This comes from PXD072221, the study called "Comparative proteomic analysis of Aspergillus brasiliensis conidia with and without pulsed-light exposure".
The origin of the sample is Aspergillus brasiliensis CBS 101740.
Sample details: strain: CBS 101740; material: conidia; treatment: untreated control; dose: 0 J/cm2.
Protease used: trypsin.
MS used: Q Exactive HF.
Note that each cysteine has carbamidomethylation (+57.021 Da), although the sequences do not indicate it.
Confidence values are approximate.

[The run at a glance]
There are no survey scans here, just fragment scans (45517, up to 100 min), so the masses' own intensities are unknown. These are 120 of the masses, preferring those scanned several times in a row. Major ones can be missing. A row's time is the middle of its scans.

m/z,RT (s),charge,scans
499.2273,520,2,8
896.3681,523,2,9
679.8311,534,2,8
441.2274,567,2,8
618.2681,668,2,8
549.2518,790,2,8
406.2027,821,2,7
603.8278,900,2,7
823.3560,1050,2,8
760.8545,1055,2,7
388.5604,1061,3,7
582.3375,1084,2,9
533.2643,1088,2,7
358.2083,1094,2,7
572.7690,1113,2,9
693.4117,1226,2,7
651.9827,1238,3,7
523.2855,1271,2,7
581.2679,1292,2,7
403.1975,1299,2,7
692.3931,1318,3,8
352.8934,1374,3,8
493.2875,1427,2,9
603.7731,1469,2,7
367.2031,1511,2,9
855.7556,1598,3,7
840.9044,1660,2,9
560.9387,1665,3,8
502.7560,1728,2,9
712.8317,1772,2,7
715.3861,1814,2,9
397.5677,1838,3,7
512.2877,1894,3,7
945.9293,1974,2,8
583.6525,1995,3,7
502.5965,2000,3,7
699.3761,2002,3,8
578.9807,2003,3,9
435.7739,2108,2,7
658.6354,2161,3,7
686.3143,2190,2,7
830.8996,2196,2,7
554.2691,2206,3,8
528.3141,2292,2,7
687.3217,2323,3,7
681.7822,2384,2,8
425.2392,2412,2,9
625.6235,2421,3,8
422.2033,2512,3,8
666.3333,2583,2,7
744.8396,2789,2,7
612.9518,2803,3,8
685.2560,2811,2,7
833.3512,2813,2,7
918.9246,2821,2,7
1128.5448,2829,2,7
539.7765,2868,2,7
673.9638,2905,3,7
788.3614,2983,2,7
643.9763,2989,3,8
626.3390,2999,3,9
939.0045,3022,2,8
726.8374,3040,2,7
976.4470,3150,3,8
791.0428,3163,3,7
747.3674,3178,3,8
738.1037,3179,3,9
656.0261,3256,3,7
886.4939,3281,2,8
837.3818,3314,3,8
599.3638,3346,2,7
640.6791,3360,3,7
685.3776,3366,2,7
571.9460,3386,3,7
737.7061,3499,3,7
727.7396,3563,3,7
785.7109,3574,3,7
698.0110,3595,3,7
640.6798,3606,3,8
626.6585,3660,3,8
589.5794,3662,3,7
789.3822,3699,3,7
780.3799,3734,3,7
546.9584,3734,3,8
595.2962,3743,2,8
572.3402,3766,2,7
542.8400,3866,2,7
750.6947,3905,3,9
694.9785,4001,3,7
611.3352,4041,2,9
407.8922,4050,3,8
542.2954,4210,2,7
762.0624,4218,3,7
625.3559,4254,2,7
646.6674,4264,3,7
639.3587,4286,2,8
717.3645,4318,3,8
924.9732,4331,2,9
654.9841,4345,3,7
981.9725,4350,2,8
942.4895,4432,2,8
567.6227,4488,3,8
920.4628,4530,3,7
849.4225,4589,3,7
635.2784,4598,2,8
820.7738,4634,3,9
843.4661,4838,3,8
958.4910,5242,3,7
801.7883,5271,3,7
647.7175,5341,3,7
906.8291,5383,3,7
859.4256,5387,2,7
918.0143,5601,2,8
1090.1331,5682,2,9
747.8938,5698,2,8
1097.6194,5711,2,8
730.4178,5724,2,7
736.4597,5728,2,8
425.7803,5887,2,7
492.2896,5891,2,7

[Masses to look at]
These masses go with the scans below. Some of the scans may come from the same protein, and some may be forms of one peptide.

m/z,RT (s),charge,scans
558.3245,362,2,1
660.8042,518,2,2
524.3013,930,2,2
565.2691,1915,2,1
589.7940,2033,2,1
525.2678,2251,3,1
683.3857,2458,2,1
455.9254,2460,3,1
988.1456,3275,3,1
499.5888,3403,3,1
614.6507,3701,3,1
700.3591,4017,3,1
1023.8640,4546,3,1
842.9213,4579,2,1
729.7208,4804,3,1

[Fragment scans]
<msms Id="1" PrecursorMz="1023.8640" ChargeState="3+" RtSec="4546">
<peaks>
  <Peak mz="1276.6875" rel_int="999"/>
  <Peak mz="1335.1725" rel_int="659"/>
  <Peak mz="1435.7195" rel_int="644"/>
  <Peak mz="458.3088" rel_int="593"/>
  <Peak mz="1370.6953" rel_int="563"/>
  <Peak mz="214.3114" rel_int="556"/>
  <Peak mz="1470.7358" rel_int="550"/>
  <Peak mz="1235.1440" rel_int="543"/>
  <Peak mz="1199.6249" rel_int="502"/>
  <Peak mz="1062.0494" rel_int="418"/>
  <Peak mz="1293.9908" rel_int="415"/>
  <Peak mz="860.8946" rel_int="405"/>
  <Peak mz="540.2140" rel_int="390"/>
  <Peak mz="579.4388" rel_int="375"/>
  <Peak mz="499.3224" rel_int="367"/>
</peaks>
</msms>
ID: KAEAEAAYIALLDRNPENSLYYDALVR via the M+1 peak
Reliability: 0.60
Matched peaks: y23^2 1335.1725; y4 458.3088; y24^2 1370.6953; y26^2 1470.7358; y21^2 1235.1440; y20^2 1199.6249

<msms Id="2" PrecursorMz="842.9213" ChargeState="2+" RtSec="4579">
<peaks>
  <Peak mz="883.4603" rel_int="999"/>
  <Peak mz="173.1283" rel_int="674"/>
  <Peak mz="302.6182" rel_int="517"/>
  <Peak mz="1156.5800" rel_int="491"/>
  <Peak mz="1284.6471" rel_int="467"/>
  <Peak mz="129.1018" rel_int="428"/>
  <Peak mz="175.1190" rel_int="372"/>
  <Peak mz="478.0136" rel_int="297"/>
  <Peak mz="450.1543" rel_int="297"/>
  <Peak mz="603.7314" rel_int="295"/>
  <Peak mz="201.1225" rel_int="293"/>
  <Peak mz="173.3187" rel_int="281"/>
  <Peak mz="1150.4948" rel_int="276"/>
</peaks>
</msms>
ID: SIEAQCLGFEVYLR
Reliability: 0.90
Matched peaks: y7 883.4603; a2 173.1283; y9 1156.5800; y10 1284.6471; y1 175.1190; b2 201.1225

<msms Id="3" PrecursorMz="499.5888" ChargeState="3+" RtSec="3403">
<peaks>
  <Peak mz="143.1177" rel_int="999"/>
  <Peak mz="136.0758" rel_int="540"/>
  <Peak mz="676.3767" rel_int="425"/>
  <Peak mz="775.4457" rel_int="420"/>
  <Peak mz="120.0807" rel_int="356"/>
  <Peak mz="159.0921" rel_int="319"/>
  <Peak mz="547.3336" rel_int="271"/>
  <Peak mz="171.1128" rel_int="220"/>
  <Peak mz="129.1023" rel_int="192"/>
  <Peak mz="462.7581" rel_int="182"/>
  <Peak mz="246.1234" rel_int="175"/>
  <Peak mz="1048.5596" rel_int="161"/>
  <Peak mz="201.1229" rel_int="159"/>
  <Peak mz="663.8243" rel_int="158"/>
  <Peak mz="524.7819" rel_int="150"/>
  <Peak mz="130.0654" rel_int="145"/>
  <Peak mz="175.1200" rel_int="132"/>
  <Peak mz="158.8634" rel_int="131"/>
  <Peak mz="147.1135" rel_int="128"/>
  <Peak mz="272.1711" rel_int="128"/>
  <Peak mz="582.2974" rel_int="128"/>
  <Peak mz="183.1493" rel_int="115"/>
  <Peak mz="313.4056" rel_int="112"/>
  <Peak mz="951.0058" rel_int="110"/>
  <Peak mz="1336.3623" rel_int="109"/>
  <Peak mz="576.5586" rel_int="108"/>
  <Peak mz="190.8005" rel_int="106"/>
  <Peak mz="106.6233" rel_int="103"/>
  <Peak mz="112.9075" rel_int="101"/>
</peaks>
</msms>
ID: AVYDSWVEKFPR
Reliability: 0.99
Matched peaks: a2 143.1177; immonium Y 136.0758; y5 676.3767; y6 775.4457; immonium F 120.0807; immonium W 159.0921; y4 547.3336; b2 171.1128; y8 1048.5596; y10^2 663.8243; y8^2 524.7819; y1 175.1200; y2 272.1711; y9^2 582.2974

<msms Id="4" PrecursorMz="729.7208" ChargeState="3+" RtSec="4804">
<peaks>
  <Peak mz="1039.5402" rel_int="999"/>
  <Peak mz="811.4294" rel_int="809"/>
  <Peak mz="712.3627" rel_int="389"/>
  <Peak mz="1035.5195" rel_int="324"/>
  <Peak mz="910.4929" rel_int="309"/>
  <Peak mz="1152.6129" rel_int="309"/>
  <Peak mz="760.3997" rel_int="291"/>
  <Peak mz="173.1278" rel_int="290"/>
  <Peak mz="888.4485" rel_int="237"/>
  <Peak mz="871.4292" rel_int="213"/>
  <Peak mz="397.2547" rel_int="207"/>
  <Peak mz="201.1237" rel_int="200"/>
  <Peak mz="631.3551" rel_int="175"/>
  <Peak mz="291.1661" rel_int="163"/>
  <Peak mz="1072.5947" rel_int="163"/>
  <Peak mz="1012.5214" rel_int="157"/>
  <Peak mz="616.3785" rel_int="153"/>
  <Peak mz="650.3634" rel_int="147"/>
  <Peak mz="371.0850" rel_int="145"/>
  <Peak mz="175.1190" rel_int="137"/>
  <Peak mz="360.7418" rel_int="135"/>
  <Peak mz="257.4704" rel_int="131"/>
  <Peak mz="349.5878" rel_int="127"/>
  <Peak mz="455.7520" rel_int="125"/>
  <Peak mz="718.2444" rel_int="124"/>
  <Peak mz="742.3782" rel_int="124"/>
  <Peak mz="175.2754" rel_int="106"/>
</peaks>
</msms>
ID: ELRPSEVVELFQEAYHLK
Reliability: 0.99
Matched peaks: b9 1039.5402; b7 811.4294; b6 712.3627; y8 1035.5195; b8 910.4929; b10 1152.6129; y6 760.3997; y7 888.4485; y7-NH3 871.4292; y3 397.2547; y5 631.3551; b17-NH3^2 1012.5214; b8^2 455.7520; y6-H2O 742.3782

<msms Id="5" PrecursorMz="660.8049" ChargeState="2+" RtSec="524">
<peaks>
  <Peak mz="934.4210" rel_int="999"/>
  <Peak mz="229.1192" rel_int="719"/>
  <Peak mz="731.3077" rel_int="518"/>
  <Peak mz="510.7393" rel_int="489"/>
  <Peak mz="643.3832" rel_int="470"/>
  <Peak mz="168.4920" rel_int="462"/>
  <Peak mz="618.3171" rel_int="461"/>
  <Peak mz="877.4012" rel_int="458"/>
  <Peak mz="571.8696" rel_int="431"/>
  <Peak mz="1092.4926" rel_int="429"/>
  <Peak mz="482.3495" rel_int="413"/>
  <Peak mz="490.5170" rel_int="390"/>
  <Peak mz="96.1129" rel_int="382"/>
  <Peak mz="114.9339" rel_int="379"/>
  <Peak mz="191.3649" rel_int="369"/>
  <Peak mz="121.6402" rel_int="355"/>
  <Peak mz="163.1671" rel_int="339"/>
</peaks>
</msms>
ID: IDSAGSGDSEVQR
Reliability: 0.90
Matched peaks: y9 934.4210; b2 229.1192; y5 618.3171; y8 877.4012; y11 1092.4926

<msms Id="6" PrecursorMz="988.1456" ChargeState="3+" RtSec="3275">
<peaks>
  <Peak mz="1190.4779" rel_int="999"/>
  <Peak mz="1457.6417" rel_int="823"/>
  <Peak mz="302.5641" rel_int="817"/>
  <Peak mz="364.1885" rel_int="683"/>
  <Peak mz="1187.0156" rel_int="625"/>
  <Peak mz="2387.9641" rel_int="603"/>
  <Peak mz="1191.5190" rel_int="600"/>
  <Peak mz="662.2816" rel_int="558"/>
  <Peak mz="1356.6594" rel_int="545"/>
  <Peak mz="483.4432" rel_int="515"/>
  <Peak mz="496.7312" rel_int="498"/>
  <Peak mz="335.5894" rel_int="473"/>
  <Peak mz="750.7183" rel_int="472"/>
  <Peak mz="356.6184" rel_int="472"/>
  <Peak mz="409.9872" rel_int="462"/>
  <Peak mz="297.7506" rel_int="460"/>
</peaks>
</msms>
ID: SYLLLHDQPDLAHGPLPSASADNDEER via the M+2 peak
Reliability: 0.60
Matched peaks: y11 1190.4779; y14 1457.6417; b3 364.1885; y5 662.2816

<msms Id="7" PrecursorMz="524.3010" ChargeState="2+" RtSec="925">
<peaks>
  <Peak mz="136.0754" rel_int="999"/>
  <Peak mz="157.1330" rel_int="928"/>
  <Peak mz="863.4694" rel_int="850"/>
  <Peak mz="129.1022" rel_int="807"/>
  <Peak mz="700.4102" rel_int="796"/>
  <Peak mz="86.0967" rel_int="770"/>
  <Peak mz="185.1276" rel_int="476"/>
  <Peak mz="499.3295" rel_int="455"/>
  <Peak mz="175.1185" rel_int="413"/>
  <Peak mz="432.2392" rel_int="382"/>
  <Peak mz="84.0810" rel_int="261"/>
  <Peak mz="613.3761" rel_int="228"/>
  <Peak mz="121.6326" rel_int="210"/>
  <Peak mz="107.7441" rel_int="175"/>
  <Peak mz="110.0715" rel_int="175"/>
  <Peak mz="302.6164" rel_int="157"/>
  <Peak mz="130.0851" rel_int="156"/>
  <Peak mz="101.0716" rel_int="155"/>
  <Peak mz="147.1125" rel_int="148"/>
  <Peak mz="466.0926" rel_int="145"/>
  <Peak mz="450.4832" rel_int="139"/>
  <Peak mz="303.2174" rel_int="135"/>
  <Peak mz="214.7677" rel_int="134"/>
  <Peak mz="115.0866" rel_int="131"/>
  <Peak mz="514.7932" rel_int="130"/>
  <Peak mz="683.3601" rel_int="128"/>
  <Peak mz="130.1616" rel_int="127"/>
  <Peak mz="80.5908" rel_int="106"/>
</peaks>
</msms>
ID: ALYSNPVKR
Reliability: 0.99
Matched peaks: immonium Y 136.0754; a2 157.1330; y7 863.4694; y6 700.4102; immonium L/I 86.0967; b2 185.1276; y4 499.3295; y1 175.1185; y7^2 432.2392; immonium K-NH3 84.0810; y5 613.3761

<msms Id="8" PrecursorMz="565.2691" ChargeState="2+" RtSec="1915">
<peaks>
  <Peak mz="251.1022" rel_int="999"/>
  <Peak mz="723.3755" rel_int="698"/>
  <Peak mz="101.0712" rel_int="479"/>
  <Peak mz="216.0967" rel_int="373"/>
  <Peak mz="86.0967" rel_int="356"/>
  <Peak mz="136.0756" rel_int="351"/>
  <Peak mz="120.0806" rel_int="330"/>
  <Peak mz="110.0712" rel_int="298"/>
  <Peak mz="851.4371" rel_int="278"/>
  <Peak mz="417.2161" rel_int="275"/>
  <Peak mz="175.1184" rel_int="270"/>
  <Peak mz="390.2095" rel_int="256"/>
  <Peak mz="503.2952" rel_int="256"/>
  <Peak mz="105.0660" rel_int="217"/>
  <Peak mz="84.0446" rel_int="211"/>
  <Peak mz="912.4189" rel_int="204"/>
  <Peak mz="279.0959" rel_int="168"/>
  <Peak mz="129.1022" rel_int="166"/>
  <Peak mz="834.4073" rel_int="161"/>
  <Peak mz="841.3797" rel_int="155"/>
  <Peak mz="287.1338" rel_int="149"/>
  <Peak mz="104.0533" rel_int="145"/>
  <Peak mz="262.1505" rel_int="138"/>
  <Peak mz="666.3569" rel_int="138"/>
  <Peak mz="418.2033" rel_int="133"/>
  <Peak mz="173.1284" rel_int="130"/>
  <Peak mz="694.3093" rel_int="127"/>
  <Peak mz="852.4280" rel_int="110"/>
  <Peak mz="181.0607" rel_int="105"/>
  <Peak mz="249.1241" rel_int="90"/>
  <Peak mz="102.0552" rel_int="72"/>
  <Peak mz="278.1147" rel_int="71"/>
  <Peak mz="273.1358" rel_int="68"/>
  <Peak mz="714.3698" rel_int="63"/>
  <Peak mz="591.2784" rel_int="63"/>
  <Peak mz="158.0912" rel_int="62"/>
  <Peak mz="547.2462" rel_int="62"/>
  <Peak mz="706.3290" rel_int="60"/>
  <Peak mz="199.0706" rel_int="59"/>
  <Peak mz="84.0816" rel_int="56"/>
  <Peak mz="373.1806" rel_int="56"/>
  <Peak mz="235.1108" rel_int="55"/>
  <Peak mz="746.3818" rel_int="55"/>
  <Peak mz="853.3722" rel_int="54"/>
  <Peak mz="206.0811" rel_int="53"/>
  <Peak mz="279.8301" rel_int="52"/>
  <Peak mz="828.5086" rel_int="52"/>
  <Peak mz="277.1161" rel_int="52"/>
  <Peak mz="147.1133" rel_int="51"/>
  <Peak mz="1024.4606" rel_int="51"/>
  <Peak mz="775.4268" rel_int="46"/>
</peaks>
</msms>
ID: DYQGYIQSR
Reliability: 0.99
Matched peaks: a2 251.1022; y6 723.3755; immonium Q 101.0712; internal QS 216.0967; immonium L/I 86.0967; immonium Y 136.0756; y7 851.4371; y7-H2O^2 417.2161; y1 175.1184; y3 390.2095; y4 503.2952; immonium Q-NH3 84.0446; b2 279.0959; y7-NH3 834.4073; y2 262.1505; y5 666.3569; y1-NH3 158.0912; y3-NH3 373.1806

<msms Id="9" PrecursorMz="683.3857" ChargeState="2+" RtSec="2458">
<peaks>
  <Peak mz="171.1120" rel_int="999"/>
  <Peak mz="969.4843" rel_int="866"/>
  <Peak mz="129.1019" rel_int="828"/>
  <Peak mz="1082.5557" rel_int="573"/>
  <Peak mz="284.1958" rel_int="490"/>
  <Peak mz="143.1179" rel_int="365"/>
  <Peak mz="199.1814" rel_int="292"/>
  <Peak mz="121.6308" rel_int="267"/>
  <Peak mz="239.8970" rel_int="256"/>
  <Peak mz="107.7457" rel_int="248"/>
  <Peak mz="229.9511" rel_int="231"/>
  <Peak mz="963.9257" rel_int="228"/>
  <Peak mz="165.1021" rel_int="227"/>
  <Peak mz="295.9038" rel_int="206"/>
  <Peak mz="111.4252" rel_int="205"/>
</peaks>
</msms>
ID: VALLSDSYKLEK
Reliability: 0.90
Matched peaks: b2 171.1120; y8 969.4843; y1-H2O 129.1019; y9 1082.5557; b3 284.1958; a2 143.1179

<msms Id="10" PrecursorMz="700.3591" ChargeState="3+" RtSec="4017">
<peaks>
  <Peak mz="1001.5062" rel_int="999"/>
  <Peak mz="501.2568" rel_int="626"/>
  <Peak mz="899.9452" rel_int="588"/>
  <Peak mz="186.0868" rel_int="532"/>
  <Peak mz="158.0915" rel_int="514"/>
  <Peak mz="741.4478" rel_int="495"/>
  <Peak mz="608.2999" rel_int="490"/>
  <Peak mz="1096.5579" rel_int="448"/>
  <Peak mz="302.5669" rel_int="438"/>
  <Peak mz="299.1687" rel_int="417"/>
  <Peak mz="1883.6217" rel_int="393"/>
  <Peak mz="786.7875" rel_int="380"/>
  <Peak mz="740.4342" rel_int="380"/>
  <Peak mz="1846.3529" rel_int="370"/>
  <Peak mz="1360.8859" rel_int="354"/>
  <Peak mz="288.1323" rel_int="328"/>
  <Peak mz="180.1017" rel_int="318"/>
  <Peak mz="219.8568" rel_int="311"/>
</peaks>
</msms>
ID: NAIM(ox)AEAGKVEQALEHLEK via the M+2 peak
Reliability: 0.45
Matched peaks: b10 1001.5062; b10^2 501.2568; y16^2 899.9452; b2 186.0868; a2 158.0915; y9 1096.5579; b3 299.1687

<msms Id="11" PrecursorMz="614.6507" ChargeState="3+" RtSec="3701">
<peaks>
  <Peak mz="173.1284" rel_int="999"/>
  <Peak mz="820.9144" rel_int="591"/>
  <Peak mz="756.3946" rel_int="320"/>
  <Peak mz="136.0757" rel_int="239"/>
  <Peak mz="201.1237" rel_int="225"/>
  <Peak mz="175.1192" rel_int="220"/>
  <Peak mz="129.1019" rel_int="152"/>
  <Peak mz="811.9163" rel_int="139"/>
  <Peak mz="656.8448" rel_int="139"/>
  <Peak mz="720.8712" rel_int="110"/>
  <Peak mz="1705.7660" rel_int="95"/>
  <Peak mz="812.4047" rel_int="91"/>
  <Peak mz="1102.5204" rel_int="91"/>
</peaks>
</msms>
ID: SIEAQCLGFEVYLRR via the M+1 peak
Reliability: 0.90
Matched peaks: a2 173.1284; y13^2 820.9144; y12^2 756.3946; immonium Y 136.0757; b2 201.1237; y1 175.1192; y13-H2O^2 811.9163; y10^2 656.8448; y11^2 720.8712; y13-NH3^2 812.4047

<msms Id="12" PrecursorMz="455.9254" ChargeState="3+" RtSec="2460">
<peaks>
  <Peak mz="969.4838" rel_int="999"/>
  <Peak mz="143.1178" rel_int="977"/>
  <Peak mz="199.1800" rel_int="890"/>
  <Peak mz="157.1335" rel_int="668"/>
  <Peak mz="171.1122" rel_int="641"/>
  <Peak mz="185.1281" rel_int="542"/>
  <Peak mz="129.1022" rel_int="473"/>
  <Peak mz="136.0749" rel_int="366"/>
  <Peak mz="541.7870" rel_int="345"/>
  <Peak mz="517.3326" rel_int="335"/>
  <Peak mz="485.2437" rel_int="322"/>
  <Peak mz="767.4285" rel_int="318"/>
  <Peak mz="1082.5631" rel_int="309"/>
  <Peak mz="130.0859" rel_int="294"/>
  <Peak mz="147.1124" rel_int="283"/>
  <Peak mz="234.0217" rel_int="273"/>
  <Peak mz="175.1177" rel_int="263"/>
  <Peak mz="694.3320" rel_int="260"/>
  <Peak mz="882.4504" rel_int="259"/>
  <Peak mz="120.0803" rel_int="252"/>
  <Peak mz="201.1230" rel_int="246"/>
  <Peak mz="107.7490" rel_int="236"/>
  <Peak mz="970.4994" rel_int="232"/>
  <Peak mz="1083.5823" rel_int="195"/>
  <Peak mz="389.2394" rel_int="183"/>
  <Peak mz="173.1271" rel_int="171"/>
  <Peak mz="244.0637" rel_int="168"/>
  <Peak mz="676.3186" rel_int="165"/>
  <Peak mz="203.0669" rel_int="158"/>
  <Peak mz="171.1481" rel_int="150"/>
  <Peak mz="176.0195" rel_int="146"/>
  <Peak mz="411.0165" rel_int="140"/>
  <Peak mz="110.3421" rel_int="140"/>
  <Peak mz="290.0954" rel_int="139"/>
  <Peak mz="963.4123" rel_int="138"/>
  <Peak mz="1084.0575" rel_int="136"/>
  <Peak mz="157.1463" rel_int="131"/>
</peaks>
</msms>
Same neutral mass as scan 9, at another charge and at about the same time. Recurring here: that scan's b2, y8 and y9.
ID: VALLSDSYKLEK
Reliability: 0.99
Matched peaks: y8 969.4838; a2 143.1178; internal AL-CO 157.1335; b2 171.1122; internal AL 185.1281; y1-H2O 129.1022; immonium Y 136.0749; y9^2 541.7870; y4 517.3326; y8^2 485.2437; y6 767.4285; y9 1082.5631; y1-NH3 130.0859; y1 147.1124; y7 882.4504; internal LS 201.1230; y3 389.2394; internal LS-CO 173.1271; internal SD 203.0669; internal SDS 290.0954

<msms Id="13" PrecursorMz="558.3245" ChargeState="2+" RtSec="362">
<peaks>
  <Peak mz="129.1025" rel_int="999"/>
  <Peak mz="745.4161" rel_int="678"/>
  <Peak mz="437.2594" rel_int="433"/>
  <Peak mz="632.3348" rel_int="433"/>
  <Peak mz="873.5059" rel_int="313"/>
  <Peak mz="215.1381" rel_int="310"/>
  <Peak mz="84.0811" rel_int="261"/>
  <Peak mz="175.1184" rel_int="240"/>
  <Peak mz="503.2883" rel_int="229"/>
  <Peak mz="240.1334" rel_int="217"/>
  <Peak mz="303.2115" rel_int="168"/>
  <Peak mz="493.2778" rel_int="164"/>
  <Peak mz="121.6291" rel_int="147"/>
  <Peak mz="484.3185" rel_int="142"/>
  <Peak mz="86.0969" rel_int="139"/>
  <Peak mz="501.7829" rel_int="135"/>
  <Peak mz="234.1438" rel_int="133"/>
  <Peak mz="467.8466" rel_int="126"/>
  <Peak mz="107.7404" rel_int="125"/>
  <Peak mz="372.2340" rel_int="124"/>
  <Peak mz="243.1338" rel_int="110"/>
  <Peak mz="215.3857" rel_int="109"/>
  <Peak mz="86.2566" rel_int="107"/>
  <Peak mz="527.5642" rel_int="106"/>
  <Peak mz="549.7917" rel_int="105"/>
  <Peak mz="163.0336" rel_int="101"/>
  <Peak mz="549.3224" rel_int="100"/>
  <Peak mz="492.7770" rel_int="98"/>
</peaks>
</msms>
ID: LEKLEAEKR
Reliability: 0.99
Matched peaks: y6 745.4161; y7^2 437.2594; y5 632.3348; y7 873.5059; a2 215.1381; immonium K-NH3 84.0811; y1 175.1184; y4 503.2883; y2 303.2115; y8-NH3^2 493.2778; b4 484.3185; immonium L/I 86.0969; y8^2 501.7829; b4-NH3^2 234.1438; b2 243.1338; p-H2O^2 549.3224; y8-H2O^2 492.7770

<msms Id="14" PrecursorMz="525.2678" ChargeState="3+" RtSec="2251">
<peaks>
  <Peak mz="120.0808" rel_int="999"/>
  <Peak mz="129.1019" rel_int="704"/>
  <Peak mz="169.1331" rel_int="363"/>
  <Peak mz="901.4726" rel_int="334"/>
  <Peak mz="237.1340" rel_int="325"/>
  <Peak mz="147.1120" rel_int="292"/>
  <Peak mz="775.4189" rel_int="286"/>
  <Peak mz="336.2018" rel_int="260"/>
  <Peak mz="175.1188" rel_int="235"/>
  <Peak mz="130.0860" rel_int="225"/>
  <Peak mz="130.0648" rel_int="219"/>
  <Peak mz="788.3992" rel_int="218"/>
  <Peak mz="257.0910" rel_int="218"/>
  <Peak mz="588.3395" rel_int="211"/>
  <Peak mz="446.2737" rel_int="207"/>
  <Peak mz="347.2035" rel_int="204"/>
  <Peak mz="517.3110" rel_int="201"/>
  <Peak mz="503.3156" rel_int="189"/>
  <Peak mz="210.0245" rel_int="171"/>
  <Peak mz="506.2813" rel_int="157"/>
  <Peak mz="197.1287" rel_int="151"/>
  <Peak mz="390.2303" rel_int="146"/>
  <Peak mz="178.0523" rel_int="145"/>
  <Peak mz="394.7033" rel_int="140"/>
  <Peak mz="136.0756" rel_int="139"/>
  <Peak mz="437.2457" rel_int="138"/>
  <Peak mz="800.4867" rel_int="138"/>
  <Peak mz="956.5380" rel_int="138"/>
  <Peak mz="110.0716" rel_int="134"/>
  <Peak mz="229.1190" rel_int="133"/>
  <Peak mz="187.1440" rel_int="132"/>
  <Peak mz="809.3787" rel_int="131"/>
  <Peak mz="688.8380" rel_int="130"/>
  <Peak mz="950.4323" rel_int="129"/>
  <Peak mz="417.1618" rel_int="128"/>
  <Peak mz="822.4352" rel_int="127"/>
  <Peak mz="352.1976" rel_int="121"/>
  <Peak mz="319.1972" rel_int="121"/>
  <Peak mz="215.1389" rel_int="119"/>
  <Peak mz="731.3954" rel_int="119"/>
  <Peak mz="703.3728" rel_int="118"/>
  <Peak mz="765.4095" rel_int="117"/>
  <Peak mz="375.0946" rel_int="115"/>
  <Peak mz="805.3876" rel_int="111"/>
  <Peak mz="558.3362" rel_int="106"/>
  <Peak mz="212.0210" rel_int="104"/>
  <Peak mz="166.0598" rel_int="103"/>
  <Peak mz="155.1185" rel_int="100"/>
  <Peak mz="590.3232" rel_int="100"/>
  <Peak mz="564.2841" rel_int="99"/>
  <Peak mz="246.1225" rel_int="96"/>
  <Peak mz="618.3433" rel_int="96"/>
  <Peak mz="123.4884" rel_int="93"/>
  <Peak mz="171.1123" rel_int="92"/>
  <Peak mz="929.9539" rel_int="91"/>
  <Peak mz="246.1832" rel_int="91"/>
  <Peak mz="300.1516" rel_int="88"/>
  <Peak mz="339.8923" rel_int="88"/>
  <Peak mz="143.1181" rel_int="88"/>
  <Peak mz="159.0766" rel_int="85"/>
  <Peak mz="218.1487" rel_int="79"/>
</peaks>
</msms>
ID: VHVTQEDFDLATAK
Reliability: 0.99
Matched peaks: immonium F 120.0808; y1-H2O 129.1019; b2 237.1340; y1 147.1120; b3 336.2018; y1-NH3 130.0860; y5 503.3156; y4 390.2303; b4 437.2457; immonium H 110.0716; b7 809.3787; y3 319.1972; y7 765.4095; y6 618.3433; internal DLA 300.1516; y2 218.1487

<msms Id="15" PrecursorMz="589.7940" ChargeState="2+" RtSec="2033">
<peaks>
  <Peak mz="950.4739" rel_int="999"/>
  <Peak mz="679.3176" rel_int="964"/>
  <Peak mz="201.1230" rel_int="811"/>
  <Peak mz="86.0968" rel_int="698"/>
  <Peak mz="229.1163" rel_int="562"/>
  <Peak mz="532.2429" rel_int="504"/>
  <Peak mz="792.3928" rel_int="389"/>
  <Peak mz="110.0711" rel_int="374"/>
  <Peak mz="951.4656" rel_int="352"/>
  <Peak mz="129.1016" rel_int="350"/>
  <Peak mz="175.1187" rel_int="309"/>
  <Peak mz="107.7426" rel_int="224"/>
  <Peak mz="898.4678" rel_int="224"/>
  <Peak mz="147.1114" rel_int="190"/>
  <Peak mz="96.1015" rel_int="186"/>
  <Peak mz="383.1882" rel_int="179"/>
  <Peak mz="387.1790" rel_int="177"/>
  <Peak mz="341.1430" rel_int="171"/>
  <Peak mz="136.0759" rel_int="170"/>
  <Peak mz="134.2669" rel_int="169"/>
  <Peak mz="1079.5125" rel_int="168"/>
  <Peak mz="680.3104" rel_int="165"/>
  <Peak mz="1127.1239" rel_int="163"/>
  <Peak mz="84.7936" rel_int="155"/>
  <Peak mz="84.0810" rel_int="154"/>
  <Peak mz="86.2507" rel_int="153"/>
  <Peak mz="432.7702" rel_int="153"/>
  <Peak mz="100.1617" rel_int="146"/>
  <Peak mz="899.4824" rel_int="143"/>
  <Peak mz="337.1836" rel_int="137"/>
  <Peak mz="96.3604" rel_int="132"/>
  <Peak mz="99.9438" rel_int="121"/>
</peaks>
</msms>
ID: VEGTLFGNGER
Reliability: 0.99
Matched peaks: y9 950.4739; y6 679.3176; a2 201.1230; immonium L/I 86.0968; b2 229.1163; y5 532.2429; y7 792.3928; y1 175.1187; y10 1079.5125

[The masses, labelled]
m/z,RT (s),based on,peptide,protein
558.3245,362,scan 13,LEKLEAEKR,Uncharacterized protein (A0A1L9UST2)
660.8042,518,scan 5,IDSAGSGDSEVQR,26S proteasome regulatory subunit 8 homolog (A0A1L9UYZ9)
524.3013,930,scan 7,ALYSNPVKR,Uncharacterized protein (A0A1L9UST2)
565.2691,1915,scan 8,DYQGYIQSR,Uncharacterized protein (A0A1L9UST2)
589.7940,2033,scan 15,VEGTLFGNGER,2-isopropylmalate synthase (A0A1L9URD3)
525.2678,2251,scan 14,VHVTQEDFDLATAK,26S proteasome regulatory subunit 8 homolog (A0A1L9UYZ9)
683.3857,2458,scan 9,VALLSDSYKLEK,26S proteasome regulatory subunit 8 homolog (A0A1L9UYZ9)
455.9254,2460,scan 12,VALLSDSYKLEK,26S proteasome regulatory subunit 8 homolog (A0A1L9UYZ9)
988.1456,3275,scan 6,SYLLLHDQPDLAHGPLPSASADNDEER via the M+2 peak (uncertain),"Uncharacterized protein (A0A1L9UST2), if the peptide is right"
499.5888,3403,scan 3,AVYDSWVEKFPR,Uncharacterized protein (A0A1L9UST2)
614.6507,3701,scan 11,SIEAQCLGFEVYLRR via the M+1 peak,Uncharacterized protein (A0A1L9UST2)
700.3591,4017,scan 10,NAIM(ox)AEAGKVEQALEHLEK via the M+2 peak (only a guess),"Uncharacterized protein (A0A1L9UST2), if the peptide is right"
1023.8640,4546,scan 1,KAEAEAAYIALLDRNPENSLYYDALVR via the M+1 peak (uncertain),"Uncharacterized protein (A0A1L9UST2), if the peptide is right"
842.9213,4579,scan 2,SIEAQCLGFEVYLR,Uncharacterized protein (A0A1L9UST2)
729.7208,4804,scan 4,ELRPSEVVELFQEAYHLK,2-isopropylmalate synthase (A0A1L9URD3)

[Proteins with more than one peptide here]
- Scans 2, 3, 7, 8, 11 and 13: 6 peptides of Uncharacterized protein (ASPBRDRAFT_147034, A0A1L9UST2). These scans cover residues 126-134, 277-288, 330-338, 606-614 and 665-679 of its 833 residues. Scans 1, 6 and 10 may belong here too.
- Scans 4 and 15: 2 peptides of 2-isopropylmalate synthase (ASPBRDRAFT_39403, A0A1L9URD3). These scans cover residues 273-283 and 429-446 of its 626 residues.
- Scans 5, 9, 12 and 14: 3 peptides of 26S proteasome regulatory subunit 8 homolog (ASPBRDRAFT_114682, A0A1L9UYZ9). These scans cover residues 97-108, 242-254 and 359-372 of its 389 residues.